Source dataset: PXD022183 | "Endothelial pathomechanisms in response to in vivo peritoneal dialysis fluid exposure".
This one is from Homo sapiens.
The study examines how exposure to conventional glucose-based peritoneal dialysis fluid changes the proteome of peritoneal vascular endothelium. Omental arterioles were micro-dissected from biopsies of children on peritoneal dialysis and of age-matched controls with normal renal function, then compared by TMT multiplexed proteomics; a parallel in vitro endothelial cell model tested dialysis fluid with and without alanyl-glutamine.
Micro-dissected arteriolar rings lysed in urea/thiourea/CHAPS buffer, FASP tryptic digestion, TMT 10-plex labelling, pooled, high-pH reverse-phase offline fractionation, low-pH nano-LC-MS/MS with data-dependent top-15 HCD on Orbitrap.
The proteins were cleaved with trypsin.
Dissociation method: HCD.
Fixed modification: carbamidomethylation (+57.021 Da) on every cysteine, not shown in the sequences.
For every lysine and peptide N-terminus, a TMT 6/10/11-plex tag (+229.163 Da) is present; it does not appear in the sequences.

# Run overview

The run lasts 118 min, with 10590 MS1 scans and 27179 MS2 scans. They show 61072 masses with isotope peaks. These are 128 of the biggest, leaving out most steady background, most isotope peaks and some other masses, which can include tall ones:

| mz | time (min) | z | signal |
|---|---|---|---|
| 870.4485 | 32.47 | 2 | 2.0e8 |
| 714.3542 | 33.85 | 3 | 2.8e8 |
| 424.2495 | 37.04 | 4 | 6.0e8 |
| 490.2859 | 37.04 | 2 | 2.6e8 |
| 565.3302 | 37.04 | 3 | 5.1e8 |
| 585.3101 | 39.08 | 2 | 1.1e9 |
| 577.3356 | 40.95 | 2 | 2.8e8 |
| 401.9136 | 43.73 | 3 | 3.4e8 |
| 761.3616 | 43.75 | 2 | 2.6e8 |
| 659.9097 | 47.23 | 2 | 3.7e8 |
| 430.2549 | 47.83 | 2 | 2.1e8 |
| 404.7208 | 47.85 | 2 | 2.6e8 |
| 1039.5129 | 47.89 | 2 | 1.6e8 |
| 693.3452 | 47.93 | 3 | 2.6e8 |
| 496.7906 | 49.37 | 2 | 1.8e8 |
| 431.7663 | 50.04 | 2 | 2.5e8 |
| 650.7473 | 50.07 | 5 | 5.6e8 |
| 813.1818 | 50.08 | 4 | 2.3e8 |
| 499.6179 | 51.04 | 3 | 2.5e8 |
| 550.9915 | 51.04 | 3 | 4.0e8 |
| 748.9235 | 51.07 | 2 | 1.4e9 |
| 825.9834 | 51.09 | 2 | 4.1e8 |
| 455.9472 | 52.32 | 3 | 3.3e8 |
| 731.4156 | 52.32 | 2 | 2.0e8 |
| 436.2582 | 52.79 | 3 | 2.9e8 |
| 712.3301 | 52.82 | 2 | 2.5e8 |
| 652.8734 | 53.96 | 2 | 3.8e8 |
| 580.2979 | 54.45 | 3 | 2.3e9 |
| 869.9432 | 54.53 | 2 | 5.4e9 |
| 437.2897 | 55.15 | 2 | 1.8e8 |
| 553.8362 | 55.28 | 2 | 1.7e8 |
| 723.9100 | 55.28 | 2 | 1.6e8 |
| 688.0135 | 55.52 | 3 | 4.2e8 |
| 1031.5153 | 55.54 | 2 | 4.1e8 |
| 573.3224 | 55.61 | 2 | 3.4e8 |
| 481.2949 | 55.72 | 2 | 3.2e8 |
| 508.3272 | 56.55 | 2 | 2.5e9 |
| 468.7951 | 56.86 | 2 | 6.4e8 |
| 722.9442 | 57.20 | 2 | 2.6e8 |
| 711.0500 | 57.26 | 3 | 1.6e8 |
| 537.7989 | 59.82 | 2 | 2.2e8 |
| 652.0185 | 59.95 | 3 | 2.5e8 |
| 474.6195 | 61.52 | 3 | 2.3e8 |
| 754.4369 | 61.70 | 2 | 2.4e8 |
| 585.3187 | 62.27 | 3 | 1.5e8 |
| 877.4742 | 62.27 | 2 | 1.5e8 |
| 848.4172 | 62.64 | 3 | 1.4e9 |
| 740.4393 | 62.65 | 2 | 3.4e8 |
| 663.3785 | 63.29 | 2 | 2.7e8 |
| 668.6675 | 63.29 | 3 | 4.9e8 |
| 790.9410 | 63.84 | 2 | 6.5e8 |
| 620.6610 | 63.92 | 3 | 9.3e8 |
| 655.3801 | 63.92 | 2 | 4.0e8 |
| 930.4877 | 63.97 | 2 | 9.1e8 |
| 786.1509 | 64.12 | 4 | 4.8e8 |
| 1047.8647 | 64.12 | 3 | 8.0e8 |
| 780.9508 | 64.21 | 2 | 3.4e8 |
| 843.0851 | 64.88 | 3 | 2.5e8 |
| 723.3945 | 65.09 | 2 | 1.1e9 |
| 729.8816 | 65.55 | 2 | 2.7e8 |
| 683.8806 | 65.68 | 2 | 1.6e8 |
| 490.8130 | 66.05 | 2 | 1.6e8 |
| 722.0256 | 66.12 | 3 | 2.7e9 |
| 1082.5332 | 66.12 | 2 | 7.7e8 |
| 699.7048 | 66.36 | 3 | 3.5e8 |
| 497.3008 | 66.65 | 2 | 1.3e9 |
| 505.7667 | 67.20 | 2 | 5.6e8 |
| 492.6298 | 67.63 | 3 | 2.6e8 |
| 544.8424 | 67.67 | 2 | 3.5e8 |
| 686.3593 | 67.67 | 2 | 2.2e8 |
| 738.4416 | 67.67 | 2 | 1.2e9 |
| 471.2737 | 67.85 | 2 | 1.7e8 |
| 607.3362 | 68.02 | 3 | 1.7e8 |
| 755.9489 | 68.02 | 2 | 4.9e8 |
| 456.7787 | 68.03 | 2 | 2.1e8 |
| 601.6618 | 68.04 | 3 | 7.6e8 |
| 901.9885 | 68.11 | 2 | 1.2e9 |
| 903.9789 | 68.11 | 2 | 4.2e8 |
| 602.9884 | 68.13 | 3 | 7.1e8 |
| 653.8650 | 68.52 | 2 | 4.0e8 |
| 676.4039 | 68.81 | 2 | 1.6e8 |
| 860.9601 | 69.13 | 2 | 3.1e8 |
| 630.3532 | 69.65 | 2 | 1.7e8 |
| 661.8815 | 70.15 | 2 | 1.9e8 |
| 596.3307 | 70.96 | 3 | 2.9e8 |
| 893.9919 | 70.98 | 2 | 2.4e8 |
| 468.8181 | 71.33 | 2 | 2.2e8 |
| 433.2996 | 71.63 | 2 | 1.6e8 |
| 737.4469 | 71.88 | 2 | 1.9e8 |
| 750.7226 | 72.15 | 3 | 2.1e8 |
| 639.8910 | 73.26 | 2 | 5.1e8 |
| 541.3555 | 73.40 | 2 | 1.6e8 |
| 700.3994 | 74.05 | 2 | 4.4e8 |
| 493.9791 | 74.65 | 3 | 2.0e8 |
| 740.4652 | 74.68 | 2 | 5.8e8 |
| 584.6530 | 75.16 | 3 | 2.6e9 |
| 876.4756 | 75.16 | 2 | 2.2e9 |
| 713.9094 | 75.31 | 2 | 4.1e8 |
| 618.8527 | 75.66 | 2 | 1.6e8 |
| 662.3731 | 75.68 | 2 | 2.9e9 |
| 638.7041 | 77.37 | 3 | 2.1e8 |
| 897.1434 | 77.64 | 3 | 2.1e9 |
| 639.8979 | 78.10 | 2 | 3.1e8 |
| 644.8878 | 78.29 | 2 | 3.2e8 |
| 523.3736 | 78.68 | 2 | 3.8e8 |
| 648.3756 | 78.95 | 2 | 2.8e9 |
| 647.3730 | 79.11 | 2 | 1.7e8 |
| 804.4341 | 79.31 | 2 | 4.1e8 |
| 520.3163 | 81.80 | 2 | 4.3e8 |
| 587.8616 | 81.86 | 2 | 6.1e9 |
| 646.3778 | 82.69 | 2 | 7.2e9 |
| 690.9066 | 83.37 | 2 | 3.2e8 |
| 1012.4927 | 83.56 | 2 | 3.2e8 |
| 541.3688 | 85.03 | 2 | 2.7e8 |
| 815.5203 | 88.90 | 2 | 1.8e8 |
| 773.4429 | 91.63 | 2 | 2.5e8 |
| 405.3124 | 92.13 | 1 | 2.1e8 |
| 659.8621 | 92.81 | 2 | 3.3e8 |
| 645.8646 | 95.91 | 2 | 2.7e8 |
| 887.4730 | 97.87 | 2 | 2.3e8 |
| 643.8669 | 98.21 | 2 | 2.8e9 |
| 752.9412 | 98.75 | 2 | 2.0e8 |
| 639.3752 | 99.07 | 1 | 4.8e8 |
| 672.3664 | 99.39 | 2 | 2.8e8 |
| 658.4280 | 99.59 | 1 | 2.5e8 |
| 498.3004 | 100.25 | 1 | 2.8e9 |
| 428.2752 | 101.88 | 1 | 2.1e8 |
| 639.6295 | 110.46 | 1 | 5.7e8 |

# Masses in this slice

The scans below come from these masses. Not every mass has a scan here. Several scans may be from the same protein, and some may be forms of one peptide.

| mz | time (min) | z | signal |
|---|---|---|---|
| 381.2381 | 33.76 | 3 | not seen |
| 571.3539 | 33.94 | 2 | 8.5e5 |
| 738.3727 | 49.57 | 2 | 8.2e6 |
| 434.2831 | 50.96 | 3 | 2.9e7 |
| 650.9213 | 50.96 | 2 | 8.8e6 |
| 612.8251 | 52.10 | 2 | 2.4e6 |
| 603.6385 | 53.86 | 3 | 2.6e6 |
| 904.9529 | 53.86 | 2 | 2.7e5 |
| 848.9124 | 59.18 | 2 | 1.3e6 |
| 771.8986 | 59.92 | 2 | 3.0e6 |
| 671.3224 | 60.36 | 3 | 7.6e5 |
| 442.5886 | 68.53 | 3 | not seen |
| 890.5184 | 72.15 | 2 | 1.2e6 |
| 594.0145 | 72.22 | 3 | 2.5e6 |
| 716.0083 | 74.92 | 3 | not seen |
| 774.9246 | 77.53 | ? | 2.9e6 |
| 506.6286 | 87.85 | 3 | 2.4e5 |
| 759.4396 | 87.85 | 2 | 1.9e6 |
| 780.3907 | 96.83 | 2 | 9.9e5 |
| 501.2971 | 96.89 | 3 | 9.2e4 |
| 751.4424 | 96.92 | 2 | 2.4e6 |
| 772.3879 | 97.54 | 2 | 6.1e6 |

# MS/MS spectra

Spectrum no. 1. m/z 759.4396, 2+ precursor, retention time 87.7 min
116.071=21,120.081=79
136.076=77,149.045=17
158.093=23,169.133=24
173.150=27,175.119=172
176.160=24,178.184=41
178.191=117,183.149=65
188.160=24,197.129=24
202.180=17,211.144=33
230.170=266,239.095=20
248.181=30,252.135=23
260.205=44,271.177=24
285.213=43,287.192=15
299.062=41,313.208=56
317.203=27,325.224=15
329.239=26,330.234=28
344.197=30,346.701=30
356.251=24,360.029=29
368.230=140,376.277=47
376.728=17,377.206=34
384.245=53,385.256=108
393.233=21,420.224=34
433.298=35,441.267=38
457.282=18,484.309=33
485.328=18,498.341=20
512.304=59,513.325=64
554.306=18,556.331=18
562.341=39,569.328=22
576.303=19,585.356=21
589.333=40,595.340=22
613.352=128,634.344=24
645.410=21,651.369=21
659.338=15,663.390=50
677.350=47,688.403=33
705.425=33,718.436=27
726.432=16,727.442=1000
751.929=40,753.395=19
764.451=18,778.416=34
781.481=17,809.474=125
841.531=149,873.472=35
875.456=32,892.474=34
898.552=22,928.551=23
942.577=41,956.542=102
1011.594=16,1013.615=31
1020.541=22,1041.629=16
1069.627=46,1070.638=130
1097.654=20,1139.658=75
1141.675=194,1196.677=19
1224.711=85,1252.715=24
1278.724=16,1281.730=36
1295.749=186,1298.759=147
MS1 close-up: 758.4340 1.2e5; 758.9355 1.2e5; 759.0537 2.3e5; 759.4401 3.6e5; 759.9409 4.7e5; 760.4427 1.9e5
Top hit: M(+15.99)AGATPVFIPLR, confident, 99%
Protein: Kynurenine--oxoglutarate transaminase 3 (KYAT3, Q6YP21)
Marked peaks:
m/z 120.081: imm. F
m/z 158.093: y1-17
m/z 169.133: int(PV-28)
m/z 175.119: y1
m/z 183.149: int(IP-28)
m/z 197.129: int(PV)
m/z 211.144: int(IP)
m/z 230.170: whole tag
m/z 271.177: y2-17
m/z 344.197: int(PVF)
m/z 368.230: y3-17
m/z 377.206: b1
m/z 384.245: b2-64
m/z 385.256: y3
m/z 441.267: b3-64
m/z 457.282: int(PVFI)
m/z 498.341: y4
m/z 512.304: b4-64
m/z 562.341: y11-18(2+)
m/z 576.303: b4
m/z 613.352: b5-64
m/z 645.410: y5
m/z 659.338: b5-18
m/z 677.350: b5
m/z 727.442: precursor-64(2+)
m/z 809.474: b7-64
m/z 841.531: y7
m/z 873.472: b7
m/z 942.577: y8
m/z 956.542: b8-64
m/z 1013.615: y9
m/z 1020.541: b8
m/z 1069.627: b9-64
m/z 1070.638: y10
m/z 1141.675: y11

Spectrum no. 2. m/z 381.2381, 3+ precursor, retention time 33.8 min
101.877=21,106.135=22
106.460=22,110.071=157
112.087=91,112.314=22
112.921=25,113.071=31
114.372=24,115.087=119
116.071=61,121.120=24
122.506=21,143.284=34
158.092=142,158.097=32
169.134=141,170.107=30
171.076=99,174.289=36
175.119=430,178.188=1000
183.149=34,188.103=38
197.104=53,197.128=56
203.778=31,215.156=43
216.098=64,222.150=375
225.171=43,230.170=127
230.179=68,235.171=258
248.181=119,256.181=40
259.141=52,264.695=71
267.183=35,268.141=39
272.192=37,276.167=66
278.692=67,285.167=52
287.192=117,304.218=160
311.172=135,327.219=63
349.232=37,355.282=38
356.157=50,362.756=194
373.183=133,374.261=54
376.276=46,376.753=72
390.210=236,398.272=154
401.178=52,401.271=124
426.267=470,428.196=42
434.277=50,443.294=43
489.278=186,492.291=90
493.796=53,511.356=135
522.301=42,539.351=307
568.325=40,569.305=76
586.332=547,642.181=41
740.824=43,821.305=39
Top hit: GRIPVNTR, confident, 99%
Protein: Dihydrolipoyl dehydrogenase, mitochondrial (DLD, P09622)
Marked peaks:
m/z 112.087: imm. R-17
m/z 158.092: y1-17
m/z 169.134: int(PV-28)
m/z 175.119: y1
m/z 188.103: int(NT-28)
m/z 197.128: int(PV)
m/z 216.098: int(NT)
m/z 222.150: b2(2+)
m/z 230.170: whole tag
m/z 259.141: y2-17
m/z 276.167: y2
m/z 278.692: b3(2+)
m/z 287.192: b1
m/z 311.172: int(PVN)
m/z 327.219: b4(2+)
m/z 373.183: y3-17
m/z 376.753: b5(2+)
m/z 390.210: y3
m/z 426.267: b2-17
m/z 443.294: b2
m/z 489.278: y4
m/z 539.351: b3-17
m/z 568.325: y5-18
m/z 569.305: y5-17
m/z 586.332: y5

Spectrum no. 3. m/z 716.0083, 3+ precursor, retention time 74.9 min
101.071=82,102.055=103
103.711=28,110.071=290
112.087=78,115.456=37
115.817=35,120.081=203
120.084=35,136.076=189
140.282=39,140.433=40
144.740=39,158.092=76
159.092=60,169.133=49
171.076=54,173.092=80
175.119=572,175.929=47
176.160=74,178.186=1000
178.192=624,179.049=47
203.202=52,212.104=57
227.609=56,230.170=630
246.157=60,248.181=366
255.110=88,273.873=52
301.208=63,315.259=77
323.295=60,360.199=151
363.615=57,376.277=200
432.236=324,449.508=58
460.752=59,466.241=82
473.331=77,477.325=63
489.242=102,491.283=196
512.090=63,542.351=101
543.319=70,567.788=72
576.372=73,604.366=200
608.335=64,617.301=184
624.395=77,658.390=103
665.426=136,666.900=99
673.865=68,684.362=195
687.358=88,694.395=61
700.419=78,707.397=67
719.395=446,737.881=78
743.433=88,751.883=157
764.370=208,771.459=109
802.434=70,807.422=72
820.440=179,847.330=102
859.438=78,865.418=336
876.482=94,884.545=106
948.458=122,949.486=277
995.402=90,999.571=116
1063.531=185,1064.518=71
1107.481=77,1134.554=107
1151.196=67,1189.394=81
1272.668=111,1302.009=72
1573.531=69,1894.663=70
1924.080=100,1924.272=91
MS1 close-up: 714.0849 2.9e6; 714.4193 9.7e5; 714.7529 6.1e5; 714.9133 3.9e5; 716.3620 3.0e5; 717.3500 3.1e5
Top hit: FNLDTENAM(+15.99)TFQENAR, confident, 99%
Protein: Integrin alpha-M (ITGAM, P11215)
Marked peaks:
m/z 101.071: imm. Q
m/z 102.055: imm. E
m/z 112.087: imm. R-17
m/z 120.081: imm. F
m/z 158.092: y1-17
m/z 175.119: y1
m/z 230.170: whole tag
m/z 246.157: y2
m/z 360.199: y3
m/z 489.242: y4
m/z 491.283: b2
m/z 576.372: a3
m/z 604.366: b3
m/z 617.301: y5
m/z 719.395: b4
m/z 764.370: y6
m/z 802.434: b5-18
m/z 820.440: b5
m/z 865.418: y7
m/z 948.458: y8-64
m/z 949.486: b6
m/z 1063.531: b7
m/z 1134.554: b8

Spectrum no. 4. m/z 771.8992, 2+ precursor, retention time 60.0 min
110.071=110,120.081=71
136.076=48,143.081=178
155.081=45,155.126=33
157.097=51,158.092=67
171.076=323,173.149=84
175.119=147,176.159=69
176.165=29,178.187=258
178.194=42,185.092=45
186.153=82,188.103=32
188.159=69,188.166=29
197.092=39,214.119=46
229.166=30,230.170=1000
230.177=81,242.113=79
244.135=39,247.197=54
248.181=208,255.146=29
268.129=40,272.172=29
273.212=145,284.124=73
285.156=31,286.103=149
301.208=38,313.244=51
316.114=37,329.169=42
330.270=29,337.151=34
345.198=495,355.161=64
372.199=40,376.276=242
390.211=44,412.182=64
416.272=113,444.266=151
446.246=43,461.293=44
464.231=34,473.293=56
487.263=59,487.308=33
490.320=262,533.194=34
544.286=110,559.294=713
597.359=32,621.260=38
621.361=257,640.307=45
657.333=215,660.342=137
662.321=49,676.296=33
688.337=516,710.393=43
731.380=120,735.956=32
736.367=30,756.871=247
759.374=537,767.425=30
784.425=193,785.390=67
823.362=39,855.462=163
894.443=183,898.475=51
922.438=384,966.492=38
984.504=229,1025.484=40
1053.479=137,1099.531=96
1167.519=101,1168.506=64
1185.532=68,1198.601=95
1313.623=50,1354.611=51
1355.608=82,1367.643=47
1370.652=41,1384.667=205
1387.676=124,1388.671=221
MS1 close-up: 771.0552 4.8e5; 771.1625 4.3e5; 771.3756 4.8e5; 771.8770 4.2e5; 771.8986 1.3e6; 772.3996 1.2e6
Top hit: DVDEAYMNK, confident, 99%
Protein: Keratin, type II cytoskeletal 8 (KRT8, P05787) (or a close relative)
Marked peaks:
m/z 136.076: imm. Y
m/z 230.170: whole tag
m/z 316.114: int(DEA)
m/z 345.198: b1
m/z 376.276: y1
m/z 416.272: a2
m/z 444.266: b2
m/z 473.293: y2-17
m/z 490.320: y2
m/z 559.294: b3
m/z 621.361: y3
m/z 660.342: a4
m/z 688.337: b4
m/z 731.380: a5
m/z 759.374: b5
m/z 784.425: y4
m/z 855.462: y5
m/z 894.443: a6
m/z 922.438: b6
m/z 966.492: y6-18
m/z 984.504: y6
m/z 1025.484: a7
m/z 1053.479: b7
m/z 1099.531: y7
m/z 1167.519: b8
m/z 1198.601: y8

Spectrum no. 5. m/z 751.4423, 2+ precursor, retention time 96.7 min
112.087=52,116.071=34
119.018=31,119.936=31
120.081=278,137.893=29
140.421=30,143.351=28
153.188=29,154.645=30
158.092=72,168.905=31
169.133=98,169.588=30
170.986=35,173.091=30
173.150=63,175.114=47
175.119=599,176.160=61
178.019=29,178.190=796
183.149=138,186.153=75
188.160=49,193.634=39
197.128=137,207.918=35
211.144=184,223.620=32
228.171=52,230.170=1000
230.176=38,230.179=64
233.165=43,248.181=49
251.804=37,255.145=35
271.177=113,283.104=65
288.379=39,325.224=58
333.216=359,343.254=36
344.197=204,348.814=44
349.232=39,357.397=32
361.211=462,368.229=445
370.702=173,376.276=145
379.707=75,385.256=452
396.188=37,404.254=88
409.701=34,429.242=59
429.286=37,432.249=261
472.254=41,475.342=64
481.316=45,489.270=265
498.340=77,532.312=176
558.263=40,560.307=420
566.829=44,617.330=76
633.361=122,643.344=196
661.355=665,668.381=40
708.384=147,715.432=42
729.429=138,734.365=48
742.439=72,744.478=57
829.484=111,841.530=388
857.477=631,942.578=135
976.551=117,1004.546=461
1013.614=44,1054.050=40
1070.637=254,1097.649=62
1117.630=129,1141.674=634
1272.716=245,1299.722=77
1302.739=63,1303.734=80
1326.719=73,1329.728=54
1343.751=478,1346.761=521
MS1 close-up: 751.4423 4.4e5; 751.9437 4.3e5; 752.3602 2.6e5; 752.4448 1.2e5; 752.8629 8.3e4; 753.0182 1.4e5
Relative to scan 1, the neutral mass is about 15.99 Da lighter. The peaks in common include that scan's y1, y3, y4, y7, y8, y9, y10 and y11. Shifted by that mass: scan 1's b1 to 361.211, b4 to 560.307, b5 to 661.355, b7 to 857.477, b8 to 1004.546.
Top hit: MAGATPVFIPLR, confident, 99%
Protein: Kynurenine--oxoglutarate transaminase 3 (KYAT3, Q6YP21)
Marked peaks:
m/z 112.087: imm. R-17
m/z 120.081: imm. F
m/z 158.092: y1-17
m/z 169.133: int(PV-28)
m/z 173.091: int(AT)
m/z 175.119: y1
m/z 183.149: int(IP-28)
m/z 197.128: int(PV)
m/z 211.144: int(IP)
m/z 230.170: whole tag
m/z 271.177: y2-17
m/z 333.216: a1
m/z 344.197: int(PVF)
m/z 361.211: b1
m/z 368.229: y3-17
m/z 385.256: y3
m/z 404.254: a2
m/z 432.249: b2
m/z 481.316: y4-17
m/z 489.270: b3
m/z 498.340: y4
m/z 532.312: a4
m/z 560.307: b4
m/z 633.361: a5
m/z 643.344: b5-18
m/z 661.355: b5
m/z 742.439: precursor-18(2+)
m/z 744.478: y6
m/z 829.484: a7
m/z 841.530: y7
m/z 857.477: b7
m/z 942.578: y8
m/z 976.551: a8
m/z 1004.546: b8
m/z 1013.614: y9
m/z 1070.637: y10
m/z 1117.630: b9
m/z 1141.674: y11

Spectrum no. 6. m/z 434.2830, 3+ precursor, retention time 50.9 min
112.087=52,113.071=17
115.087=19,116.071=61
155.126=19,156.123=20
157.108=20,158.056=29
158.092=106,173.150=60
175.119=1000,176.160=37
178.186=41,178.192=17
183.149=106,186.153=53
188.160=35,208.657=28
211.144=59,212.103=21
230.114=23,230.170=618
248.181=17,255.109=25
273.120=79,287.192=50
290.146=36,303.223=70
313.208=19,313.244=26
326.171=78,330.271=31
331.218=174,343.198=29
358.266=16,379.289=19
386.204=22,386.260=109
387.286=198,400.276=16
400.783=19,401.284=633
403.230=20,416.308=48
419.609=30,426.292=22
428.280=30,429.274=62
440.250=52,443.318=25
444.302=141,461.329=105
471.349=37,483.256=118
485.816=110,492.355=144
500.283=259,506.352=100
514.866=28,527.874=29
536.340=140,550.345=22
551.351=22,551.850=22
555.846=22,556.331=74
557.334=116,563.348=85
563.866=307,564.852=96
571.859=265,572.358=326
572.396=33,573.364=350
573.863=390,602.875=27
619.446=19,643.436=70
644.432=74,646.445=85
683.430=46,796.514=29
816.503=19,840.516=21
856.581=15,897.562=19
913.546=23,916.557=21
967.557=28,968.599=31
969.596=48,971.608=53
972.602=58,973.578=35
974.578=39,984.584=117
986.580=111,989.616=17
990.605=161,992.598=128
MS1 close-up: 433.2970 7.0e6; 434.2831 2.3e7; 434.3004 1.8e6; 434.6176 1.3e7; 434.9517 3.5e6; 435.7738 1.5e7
Top hit: TLKPEVR, probable, 95%
Protein: E3 SUMO-protein ligase PIAS4 (PIAS4, Q8N2W9)
Marked peaks:
m/z 112.087: imm. R-17
m/z 157.108: y1-18
m/z 158.092: y1-17
m/z 175.119: y1
m/z 230.170: whole tag
m/z 303.223: a1
m/z 326.171: int(PEV)
m/z 331.218: b1
m/z 386.204: y3-17
m/z 401.284: b3(2+)
m/z 403.230: y3
m/z 416.308: a2
m/z 426.292: b2-18
m/z 428.280: precursor-18(3+)
m/z 429.274: y5(2+)
m/z 444.302: b2
m/z 483.256: y4-17
m/z 485.816: y6(2+)
m/z 500.283: y4
m/z 563.866: b6(2+)
m/z 683.430: int(KPEV)
m/z 840.516: y5-17

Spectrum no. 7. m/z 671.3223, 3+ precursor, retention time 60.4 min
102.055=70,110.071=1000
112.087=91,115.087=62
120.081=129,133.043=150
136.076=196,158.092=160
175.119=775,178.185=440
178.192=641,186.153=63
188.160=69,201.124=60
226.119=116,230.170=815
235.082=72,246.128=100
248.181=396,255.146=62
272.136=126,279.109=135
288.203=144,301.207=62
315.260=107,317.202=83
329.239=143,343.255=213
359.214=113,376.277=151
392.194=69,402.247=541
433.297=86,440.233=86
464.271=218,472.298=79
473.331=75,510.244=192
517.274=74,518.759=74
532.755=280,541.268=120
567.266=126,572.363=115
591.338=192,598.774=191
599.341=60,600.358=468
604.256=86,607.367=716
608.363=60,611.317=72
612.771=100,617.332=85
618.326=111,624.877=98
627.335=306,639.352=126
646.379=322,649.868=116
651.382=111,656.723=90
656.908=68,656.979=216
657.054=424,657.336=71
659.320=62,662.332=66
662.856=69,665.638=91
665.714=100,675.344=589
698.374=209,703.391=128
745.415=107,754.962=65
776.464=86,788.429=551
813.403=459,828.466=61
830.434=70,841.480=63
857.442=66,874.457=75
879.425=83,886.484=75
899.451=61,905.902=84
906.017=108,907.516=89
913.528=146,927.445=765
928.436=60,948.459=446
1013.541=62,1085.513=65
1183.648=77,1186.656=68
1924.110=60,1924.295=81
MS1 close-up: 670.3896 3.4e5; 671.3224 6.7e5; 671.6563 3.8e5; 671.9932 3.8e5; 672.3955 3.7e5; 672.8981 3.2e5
Top hit: SFYAN(+0.98)NHCIGTDLNR, confident, 98%
Protein: Carboxypeptidase B2 (CPB2, Q96IY4)
Marked peaks:
m/z 110.071: imm. H
m/z 112.087: imm. R-17
m/z 120.081: imm. F
m/z 133.043: imm. C(cam)
m/z 136.076: imm. Y
m/z 158.092: y1-17
m/z 175.119: y1
m/z 230.170: whole tag
m/z 272.136: y2-17
m/z 317.202: b1
m/z 402.247: y3
m/z 464.271: b2
m/z 517.274: y4
m/z 532.755: b7(2+)
m/z 599.341: a3
m/z 604.256: b8-17(2+)
m/z 612.771: b8(2+)
m/z 618.326: y5
m/z 627.335: b3
m/z 657.336: y6-18
m/z 675.344: y6
m/z 698.374: b4
m/z 788.429: y7
m/z 813.403: b5
m/z 899.451: a6
m/z 927.445: b6
m/z 948.459: y8
m/z 1085.513: y9

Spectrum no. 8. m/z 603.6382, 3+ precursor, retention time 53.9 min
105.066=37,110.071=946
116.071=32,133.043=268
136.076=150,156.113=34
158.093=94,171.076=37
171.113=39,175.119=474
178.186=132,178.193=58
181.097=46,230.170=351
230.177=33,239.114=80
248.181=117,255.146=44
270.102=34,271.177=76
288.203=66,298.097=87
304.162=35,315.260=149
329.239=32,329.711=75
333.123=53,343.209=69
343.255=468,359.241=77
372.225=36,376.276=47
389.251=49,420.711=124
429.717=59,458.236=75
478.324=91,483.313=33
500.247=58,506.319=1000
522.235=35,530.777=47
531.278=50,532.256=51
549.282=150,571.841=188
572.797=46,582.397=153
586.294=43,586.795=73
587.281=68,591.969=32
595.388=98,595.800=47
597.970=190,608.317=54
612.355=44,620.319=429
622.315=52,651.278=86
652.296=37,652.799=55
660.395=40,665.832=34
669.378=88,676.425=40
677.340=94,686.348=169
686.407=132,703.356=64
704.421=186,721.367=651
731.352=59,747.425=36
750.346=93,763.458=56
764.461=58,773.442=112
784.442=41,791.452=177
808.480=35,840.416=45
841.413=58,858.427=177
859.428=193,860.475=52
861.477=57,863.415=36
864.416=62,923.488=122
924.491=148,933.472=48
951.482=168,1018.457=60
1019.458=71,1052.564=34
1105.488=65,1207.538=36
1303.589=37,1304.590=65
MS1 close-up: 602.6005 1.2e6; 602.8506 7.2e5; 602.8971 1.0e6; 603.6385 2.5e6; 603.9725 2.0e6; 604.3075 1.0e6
Top hit: LYPTSCHTACTLR, confident, 99%
Protein: Lactadherin (MFGE8, Q08431)
Marked peaks:
m/z 110.071: imm. H
m/z 133.043: imm. C(cam)
m/z 136.076: imm. Y
m/z 158.093: y1-17
m/z 175.119: y1
m/z 230.170: whole tag
m/z 239.114: int(HT)
m/z 270.102: int(CH-28)
m/z 271.177: y2-17
m/z 288.203: y2
m/z 298.097: int(CH)
m/z 315.260: a1
m/z 333.123: int(TAC)
m/z 343.255: b1
m/z 372.225: y3-17
m/z 389.251: y3
m/z 420.711: y7-18(2+)
m/z 429.717: y7(2+)
m/z 478.324: a2
m/z 506.319: b2
m/z 532.256: y4-17
m/z 549.282: y4
m/z 586.294: b8-18(2+)
m/z 620.319: y5
m/z 652.296: y11(2+)
m/z 652.799: y11(2+) isotope
m/z 676.425: a4
m/z 686.407: b4-18
m/z 703.356: y6-18
m/z 704.421: b4
m/z 721.367: y6
m/z 763.458: a5
m/z 773.442: b5-18
m/z 791.452: b5
m/z 840.416: y7-18
m/z 858.427: y7
m/z 859.428: y7 isotope
m/z 923.488: a6
m/z 933.472: b6-18
m/z 951.482: b6
m/z 1018.457: y8
m/z 1019.458: y8 isotope
m/z 1105.488: y9
m/z 1303.589: y11

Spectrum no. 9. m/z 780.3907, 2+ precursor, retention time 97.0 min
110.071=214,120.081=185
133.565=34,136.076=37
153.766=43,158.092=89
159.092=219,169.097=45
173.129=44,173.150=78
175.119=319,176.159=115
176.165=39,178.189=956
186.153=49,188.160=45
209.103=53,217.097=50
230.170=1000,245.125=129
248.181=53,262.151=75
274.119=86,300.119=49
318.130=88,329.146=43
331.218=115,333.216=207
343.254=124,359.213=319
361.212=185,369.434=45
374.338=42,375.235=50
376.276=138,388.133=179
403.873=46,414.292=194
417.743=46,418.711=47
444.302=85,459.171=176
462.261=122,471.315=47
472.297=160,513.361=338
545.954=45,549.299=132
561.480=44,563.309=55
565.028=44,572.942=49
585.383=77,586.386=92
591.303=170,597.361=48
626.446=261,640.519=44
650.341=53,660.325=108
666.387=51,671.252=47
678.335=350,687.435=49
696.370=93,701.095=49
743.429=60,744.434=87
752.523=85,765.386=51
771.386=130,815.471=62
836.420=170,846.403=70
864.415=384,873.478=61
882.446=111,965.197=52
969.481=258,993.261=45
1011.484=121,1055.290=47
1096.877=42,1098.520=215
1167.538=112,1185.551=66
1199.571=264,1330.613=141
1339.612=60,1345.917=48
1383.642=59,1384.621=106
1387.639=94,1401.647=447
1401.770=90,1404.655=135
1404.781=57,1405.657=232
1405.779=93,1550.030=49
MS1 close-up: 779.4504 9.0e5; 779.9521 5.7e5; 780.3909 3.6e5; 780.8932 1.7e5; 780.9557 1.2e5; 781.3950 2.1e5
Top hit: MTESWFSSLSR, confident, 99%
Protein: 26S proteasome non-ATPase regulatory subunit 5 (PSMD5, Q16401)
Marked peaks:
m/z 120.081: imm. F
m/z 158.092: y1-17
m/z 159.092: imm. W
m/z 175.119: y1
m/z 230.170: whole tag
m/z 245.125: y2-17
m/z 262.151: y2
m/z 300.119: int(TES-18)
m/z 318.130: int(TES)
m/z 333.216: a1
m/z 361.212: b1
m/z 375.235: y3
m/z 462.261: b2
m/z 549.299: y5
m/z 563.309: a3
m/z 591.303: b3
m/z 650.341: a4
m/z 660.325: b4-18
m/z 678.335: b4
m/z 696.370: y6
m/z 771.386: precursor-18(2+)
m/z 836.420: a5
m/z 846.403: b5-18
m/z 864.415: b5
m/z 882.446: y7
m/z 969.481: y8
m/z 1011.484: b6
m/z 1098.520: b7
m/z 1167.538: b8-18
m/z 1185.551: b8
m/z 1199.571: y10

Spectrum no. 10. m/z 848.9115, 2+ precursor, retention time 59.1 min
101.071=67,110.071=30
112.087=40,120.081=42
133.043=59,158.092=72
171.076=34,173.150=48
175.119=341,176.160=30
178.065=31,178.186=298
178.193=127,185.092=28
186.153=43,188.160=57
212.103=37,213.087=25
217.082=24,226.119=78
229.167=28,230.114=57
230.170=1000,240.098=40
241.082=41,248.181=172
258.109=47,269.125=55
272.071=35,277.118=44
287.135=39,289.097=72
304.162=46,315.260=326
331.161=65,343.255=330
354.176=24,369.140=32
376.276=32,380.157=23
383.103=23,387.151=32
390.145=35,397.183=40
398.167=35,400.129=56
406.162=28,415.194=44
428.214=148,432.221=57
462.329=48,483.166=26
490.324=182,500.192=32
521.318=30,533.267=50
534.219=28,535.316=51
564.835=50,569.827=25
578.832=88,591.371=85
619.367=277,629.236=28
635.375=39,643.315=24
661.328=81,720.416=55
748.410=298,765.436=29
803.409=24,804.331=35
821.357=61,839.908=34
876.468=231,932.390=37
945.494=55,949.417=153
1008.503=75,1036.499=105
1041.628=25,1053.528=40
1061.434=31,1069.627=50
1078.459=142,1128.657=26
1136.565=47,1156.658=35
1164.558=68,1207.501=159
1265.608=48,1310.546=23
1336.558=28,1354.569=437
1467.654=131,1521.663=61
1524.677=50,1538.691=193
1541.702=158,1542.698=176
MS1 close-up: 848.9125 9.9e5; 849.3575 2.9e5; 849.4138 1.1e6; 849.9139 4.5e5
Top hit: IFEEQCQTQER, confident, 99%
Protein: Phosphatidylinositol 3-kinase regulatory subunit alpha (PIK3R1, P27986)
Marked peaks:
m/z 101.071: imm. Q
m/z 112.087: imm. R-17
m/z 120.081: imm. F
m/z 133.043: imm. C(cam)
m/z 158.092: y1-17
m/z 175.119: y1
m/z 212.103: int(QT-18)
m/z 230.114: int(QT)
m/z 230.170: whole tag
m/z 240.098: int(EQ-18)
m/z 258.109: int(EQ)
m/z 277.118: int(FE)
m/z 287.135: y2-17
m/z 289.097: int(QC)
m/z 304.162: y2
m/z 315.260: a1
m/z 343.255: b1
m/z 369.140: int(EEQ-18)
m/z 387.151: int(EEQ)
m/z 390.145: int(CQT)
m/z 406.162: int(FEE)
m/z 415.194: y3-17
m/z 432.221: y3
m/z 462.329: a2
m/z 490.324: b2
m/z 533.267: y4
m/z 534.219: int(FEEQ)
m/z 591.371: a3
m/z 619.367: b3
m/z 643.315: y5-18
m/z 661.328: y5
m/z 720.416: a4
m/z 748.410: b4
m/z 804.331: y6-17
m/z 821.357: y6
m/z 839.908: precursor-18(2+)
m/z 876.468: b5
m/z 932.390: y7-17
m/z 949.417: y7
m/z 1008.503: a6
m/z 1036.499: b6
m/z 1061.434: y8-17
m/z 1078.459: y8
m/z 1136.565: a7
m/z 1164.558: b7
m/z 1207.501: y9
m/z 1265.608: b8
m/z 1336.558: y10-18
m/z 1354.569: y10

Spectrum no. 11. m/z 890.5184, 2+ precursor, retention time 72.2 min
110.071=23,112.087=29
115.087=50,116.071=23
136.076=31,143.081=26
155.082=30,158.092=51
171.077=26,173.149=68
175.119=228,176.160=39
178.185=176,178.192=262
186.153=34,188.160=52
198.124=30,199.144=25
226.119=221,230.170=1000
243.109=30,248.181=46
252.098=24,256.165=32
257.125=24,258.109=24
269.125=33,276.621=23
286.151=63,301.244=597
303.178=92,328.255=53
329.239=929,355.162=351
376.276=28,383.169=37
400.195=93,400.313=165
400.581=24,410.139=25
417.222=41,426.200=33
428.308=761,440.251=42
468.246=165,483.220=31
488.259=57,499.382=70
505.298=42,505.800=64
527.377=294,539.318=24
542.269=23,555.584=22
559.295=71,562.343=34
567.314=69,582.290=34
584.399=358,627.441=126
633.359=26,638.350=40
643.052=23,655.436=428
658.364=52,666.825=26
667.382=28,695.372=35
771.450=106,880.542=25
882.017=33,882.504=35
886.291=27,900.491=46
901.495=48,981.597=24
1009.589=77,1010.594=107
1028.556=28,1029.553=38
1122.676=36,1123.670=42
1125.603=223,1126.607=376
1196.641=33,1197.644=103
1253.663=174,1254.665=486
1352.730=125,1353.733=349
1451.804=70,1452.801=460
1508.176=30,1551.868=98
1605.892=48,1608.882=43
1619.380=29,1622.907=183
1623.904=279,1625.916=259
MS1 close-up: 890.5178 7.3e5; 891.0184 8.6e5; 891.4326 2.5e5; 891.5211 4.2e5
Top hit: VVVGAPQEIVAANQR, confident, 99%
Protein: Integrin alpha-M (ITGAM, P11215)
Marked peaks:
m/z 112.087: imm. R-17
m/z 115.087: int(AA-28)
m/z 143.081: int(AA)
m/z 158.092: y1-17
m/z 175.119: y1
m/z 198.124: int(PQ-28)
m/z 199.144: int(VV)
m/z 226.119: int(PQ)
m/z 230.170: whole tag
m/z 243.109: int(NQ)
m/z 256.165: int(VVG)
m/z 257.125: int(AAN)
m/z 258.109: int(QE)
m/z 286.151: y2-17
m/z 301.244: a1
m/z 303.178: y2
m/z 329.239: b1
m/z 355.162: int(PQE)
m/z 400.195: y3-17
m/z 400.313: a2
m/z 417.222: y3
m/z 426.200: int(APQE)
m/z 428.308: b2
m/z 468.246: int(PQEI)
m/z 488.259: y4
m/z 499.382: a3
m/z 527.377: b3
m/z 542.269: y5-17
m/z 559.295: y5
m/z 567.314: int(PQEIV)
m/z 584.399: b4
m/z 627.441: a5
m/z 638.350: int(PQEIVA)
m/z 655.436: b5
m/z 658.364: y6
m/z 771.450: y7
m/z 880.542: b7
m/z 900.491: y8
m/z 901.495: y8 isotope
m/z 981.597: a8
m/z 1009.589: b8
m/z 1028.556: y9
m/z 1122.676: b9
m/z 1123.670: b9 isotope
m/z 1125.603: y10
m/z 1196.641: y11
m/z 1253.663: y12
m/z 1352.730: y13
m/z 1451.804: y14

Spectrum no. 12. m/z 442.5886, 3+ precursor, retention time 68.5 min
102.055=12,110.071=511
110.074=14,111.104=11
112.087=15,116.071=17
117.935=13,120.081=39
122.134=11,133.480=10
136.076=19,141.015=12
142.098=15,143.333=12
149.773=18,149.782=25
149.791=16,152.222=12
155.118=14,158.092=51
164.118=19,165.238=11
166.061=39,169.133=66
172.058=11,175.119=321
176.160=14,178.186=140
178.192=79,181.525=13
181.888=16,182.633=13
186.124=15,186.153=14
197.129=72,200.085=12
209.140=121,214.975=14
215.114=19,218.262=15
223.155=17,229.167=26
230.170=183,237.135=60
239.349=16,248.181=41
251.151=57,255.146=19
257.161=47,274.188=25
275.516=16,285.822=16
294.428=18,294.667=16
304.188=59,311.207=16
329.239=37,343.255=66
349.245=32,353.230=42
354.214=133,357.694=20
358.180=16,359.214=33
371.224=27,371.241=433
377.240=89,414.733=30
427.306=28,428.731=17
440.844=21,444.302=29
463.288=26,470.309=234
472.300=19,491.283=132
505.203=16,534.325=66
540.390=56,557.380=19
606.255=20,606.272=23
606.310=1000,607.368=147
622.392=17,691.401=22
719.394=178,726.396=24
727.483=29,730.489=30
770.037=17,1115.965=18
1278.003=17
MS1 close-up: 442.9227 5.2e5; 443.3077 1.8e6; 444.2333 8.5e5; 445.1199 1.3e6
Top hit: FNDIHVPVR, confident, 99%
Protein: Sister chromatid cohesion protein PDS5 homolog A (PDS5A, Q29RF7)
Marked peaks:
m/z 110.071: imm. H
m/z 112.087: imm. R-17
m/z 120.081: imm. F
m/z 158.092: y1-17
m/z 169.133: int(VP-28)
m/z 175.119: y1
m/z 186.124: y3(2+)
m/z 197.129: int(VP)
m/z 209.140: int(HV-28)
m/z 223.155: int(IH-28)
m/z 230.170: whole tag
m/z 237.135: int(HV)
m/z 251.151: int(IH)
m/z 257.161: y2-17
m/z 274.188: y2
m/z 304.188: y5(2+)
m/z 349.245: a1
m/z 353.230: y3-18
m/z 354.214: y3-17
m/z 371.241: y3
m/z 377.240: b1
m/z 428.731: b5(2+)
m/z 463.288: a2
m/z 470.309: y4
m/z 491.283: b2
m/z 606.310: b3
m/z 607.368: y5
m/z 691.401: a4
m/z 719.394: b4

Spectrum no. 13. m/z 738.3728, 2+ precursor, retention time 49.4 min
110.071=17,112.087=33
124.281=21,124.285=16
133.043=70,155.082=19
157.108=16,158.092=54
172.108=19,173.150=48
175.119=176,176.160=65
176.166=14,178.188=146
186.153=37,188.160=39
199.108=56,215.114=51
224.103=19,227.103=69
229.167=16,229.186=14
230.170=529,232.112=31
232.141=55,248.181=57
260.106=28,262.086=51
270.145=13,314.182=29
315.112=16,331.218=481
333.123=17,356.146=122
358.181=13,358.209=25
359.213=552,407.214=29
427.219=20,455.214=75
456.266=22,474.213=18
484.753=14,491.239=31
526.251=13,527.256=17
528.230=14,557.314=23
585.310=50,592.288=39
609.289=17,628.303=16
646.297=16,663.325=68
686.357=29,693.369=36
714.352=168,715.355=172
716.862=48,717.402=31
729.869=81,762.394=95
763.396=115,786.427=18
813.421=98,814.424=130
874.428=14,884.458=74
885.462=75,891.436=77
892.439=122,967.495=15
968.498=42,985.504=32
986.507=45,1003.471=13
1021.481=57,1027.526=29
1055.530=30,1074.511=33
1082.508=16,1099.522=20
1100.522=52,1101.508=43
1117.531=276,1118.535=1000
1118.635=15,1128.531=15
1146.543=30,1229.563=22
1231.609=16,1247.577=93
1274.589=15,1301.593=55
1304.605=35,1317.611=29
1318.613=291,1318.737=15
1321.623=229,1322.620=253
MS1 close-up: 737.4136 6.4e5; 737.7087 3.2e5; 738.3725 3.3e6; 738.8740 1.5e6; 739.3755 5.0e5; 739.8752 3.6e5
Top hit: EPEEVATCVGR, confident, 99%
Protein: Cell surface glycoprotein MUC18 (MCAM, P43121)
Marked peaks:
m/z 112.087: imm. R-17
m/z 133.043: imm. C(cam)
m/z 157.108: y1-18
m/z 158.092: y1-17
m/z 175.119: y1
m/z 215.114: y2-17
m/z 230.170: whole tag
m/z 232.141: y2
m/z 314.182: y3-17
m/z 315.112: int(ATC-18)
m/z 331.218: a1
m/z 333.123: int(ATC)
m/z 356.146: int(PEE)
m/z 359.213: b1
m/z 455.214: int(PEEV)
m/z 456.266: b2
m/z 474.213: y4-17
m/z 491.239: y4
m/z 526.251: int(PEEVA)
m/z 557.314: a3
m/z 585.310: b3
m/z 592.288: y5
m/z 646.297: y6-17
m/z 663.325: y6
m/z 686.357: a4
m/z 714.352: b4
m/z 762.394: y7
m/z 813.421: b5
m/z 884.458: b6
m/z 885.462: b6 isotope
m/z 891.436: y8
m/z 967.495: b7-18
m/z 985.504: b7
m/z 1099.522: y10-18
m/z 1117.531: y10

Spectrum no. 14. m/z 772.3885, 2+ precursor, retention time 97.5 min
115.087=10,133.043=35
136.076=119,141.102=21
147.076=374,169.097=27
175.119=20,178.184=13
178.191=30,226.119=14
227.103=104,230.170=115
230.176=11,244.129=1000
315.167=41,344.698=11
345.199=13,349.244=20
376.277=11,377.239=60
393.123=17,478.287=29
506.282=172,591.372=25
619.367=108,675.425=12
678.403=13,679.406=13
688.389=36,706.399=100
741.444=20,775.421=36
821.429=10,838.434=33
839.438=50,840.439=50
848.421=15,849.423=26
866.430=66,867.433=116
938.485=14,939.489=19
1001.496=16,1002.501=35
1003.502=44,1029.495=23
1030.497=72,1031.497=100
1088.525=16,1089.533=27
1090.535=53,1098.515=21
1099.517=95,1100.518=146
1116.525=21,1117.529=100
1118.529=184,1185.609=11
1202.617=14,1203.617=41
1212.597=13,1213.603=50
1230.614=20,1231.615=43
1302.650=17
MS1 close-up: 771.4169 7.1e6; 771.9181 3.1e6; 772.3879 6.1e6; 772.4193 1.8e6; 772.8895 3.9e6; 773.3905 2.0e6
Top hit: FELSCYSLAPQ, confident, 99%
Protein: Argininosuccinate synthase (ASS1, P00966)
Marked peaks:
m/z 133.043: imm. C(cam)
m/z 136.076: imm. Y
m/z 141.102: int(AP-28)
m/z 147.076: y1
m/z 169.097: int(AP)
m/z 226.119: y2-18
m/z 227.103: y2-17
m/z 230.170: whole tag
m/z 244.129: y2
m/z 315.167: y3
m/z 349.244: a1
m/z 377.239: b1
m/z 478.287: a2
m/z 506.282: b2
m/z 591.372: a3
m/z 619.367: b3
m/z 678.403: a4
m/z 688.389: b4-18
m/z 706.399: b4
m/z 838.434: a5
m/z 848.421: b5-18
m/z 866.430: b5
m/z 1001.496: a6
m/z 1029.495: b6
m/z 1088.525: a7
m/z 1098.515: b7-18
m/z 1116.525: b7

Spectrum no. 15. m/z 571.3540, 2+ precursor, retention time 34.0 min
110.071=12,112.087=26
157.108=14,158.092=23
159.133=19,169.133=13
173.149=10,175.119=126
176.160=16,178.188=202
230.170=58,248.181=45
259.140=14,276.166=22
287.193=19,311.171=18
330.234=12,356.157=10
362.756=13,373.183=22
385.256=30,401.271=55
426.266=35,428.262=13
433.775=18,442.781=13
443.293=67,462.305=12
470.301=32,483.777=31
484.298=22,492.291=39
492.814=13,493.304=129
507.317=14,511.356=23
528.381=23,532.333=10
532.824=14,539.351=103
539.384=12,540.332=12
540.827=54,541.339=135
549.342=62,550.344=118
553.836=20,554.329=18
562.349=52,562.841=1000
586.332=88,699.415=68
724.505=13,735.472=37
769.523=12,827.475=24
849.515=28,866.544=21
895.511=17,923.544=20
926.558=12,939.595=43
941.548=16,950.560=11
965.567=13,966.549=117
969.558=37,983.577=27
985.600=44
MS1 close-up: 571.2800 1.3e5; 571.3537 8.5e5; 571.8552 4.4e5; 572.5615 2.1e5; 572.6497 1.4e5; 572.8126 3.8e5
The same neutral mass as scan 2, at another charge and at about the same time. Recurring here: scan 2's b1, b2, y1, y2 and y5.
Top hit: GRIPVNTR, probable, 95%
Protein: Dihydrolipoyl dehydrogenase, mitochondrial (DLD, P09622)
Marked peaks:
m/z 112.087: imm. R-17
m/z 157.108: y1-18
m/z 158.092: y1-17
m/z 175.119: y1
m/z 230.170: whole tag
m/z 259.140: y2-17
m/z 276.166: y2
m/z 287.193: b1
m/z 311.171: int(PVN)
m/z 373.183: y3-17
m/z 426.266: b2-17
m/z 428.262: y7(2+)
m/z 433.775: b6(2+)
m/z 443.293: b2
m/z 484.298: b7(2+)
m/z 528.381: a3
m/z 539.351: b3-17
m/z 562.349: precursor-18(2+)
m/z 562.841: precursor-17(2+)
m/z 586.332: y5
m/z 699.415: y6
m/z 735.472: b5-17
m/z 849.515: b6-17
m/z 866.544: b6
m/z 950.560: b7-17

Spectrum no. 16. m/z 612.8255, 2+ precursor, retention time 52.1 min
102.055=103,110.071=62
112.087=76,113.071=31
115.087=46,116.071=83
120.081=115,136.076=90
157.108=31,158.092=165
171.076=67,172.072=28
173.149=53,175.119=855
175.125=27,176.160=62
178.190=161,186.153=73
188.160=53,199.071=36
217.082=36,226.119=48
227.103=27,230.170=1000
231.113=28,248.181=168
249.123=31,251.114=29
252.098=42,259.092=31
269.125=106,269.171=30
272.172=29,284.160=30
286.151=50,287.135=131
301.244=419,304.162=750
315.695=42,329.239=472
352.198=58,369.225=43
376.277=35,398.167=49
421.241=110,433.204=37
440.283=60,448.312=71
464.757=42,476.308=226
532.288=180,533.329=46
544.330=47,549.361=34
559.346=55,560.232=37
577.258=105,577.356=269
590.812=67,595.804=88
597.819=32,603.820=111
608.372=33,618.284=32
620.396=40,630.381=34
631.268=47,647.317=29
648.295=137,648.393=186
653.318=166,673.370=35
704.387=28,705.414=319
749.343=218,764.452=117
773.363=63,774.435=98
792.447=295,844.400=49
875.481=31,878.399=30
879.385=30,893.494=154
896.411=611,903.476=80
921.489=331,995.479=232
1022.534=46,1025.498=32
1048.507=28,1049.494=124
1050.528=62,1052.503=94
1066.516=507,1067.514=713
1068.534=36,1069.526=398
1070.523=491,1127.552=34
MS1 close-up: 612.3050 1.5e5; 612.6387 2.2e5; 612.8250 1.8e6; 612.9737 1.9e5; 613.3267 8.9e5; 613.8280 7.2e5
Top hit: VFTAGSEER, confident, 99%
Protein: Inactive tyrosine-protein kinase 7 (PTK7, Q13308)
Marked peaks:
m/z 102.055: imm. E
m/z 112.087: imm. R-17
m/z 120.081: imm. F
m/z 157.108: y1-18
m/z 158.092: y1-17
m/z 175.119: y1
m/z 199.071: int(SE-18)
m/z 217.082: int(SE)
m/z 230.170: whole tag
m/z 231.113: int(FT-18)
m/z 249.123: int(FT)
m/z 259.092: int(EE)
m/z 286.151: y2-18
m/z 287.135: y2-17
m/z 301.244: a1
m/z 304.162: y2
m/z 329.239: b1
m/z 433.204: y3
m/z 448.312: a2
m/z 476.308: b2
m/z 549.361: a3
m/z 559.346: b3-18
m/z 560.232: y5-17
m/z 577.258: y5
m/z 577.356: b3
m/z 603.820: precursor-18(2+)
m/z 620.396: a4
m/z 630.381: b4-18
m/z 631.268: y6-17
m/z 648.295: y6
m/z 648.393: b4
m/z 705.414: b5
m/z 749.343: y7
m/z 764.452: a6
m/z 774.435: b6-18
m/z 792.447: b6
m/z 878.399: y8-18
m/z 879.385: y8-17
m/z 893.494: a7
m/z 896.411: y8
m/z 903.476: b7-18
m/z 921.489: b7
m/z 1022.534: a8
m/z 1050.528: b8

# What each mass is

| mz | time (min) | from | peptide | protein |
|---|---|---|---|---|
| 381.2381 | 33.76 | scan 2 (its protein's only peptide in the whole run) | GRIPVNTR | DLD (rests on one peptide) |
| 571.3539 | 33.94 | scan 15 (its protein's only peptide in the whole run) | GRIPVNTR | DLD (rests on one peptide) |
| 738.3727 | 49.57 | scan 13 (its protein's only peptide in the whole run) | EPEEVATCVGR | MCAM (rests on one peptide) |
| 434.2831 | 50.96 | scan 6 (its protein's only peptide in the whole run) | TLKPEVR | PIAS4 (rests on one peptide) |
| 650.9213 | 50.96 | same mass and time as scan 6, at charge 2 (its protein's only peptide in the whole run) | TLKPEVR | PIAS4 (rests on one peptide) |
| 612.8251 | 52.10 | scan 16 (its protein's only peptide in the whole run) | VFTAGSEER | PTK7 (rests on one peptide) |
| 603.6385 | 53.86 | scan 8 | LYPTSCHTACTLR | MFGE8 |
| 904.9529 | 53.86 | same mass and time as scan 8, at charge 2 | LYPTSCHTACTLR | MFGE8 |
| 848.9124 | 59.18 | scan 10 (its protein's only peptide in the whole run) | IFEEQCQTQER | PIK3R1 (rests on one peptide) |
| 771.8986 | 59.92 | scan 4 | DVDEAYMNK | KRT8 (or a close relative) |
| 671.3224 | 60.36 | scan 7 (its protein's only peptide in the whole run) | SFYAN(+0.98)NHCIGTDLNR | CPB2 (rests on one peptide) |
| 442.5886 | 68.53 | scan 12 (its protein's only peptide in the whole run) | FNDIHVPVR | PDS5A (rests on one peptide) |
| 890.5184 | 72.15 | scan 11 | VVVGAPQEIVAANQR | ITGAM |
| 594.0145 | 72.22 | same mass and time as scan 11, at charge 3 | VVVGAPQEIVAANQR | ITGAM |
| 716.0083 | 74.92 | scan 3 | FNLDTENAM(+15.99)TFQENAR | ITGAM |
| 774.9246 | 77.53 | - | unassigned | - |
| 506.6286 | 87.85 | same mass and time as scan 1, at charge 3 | M(+15.99)AGATPVFIPLR | KYAT3 |
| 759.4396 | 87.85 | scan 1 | M(+15.99)AGATPVFIPLR | KYAT3 |
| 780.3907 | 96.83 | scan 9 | MTESWFSSLSR | PSMD5 |
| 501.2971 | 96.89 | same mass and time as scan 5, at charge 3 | MAGATPVFIPLR | KYAT3 |
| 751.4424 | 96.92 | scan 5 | MAGATPVFIPLR | KYAT3 |
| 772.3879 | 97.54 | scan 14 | FELSCYSLAPQ | ASS1 |

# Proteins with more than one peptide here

- Scans 3 and 11: 2 peptides of Integrin alpha-M (ITGAM, P11215). These scans cover residues 17-32 and 46-60 of its 1152 residues.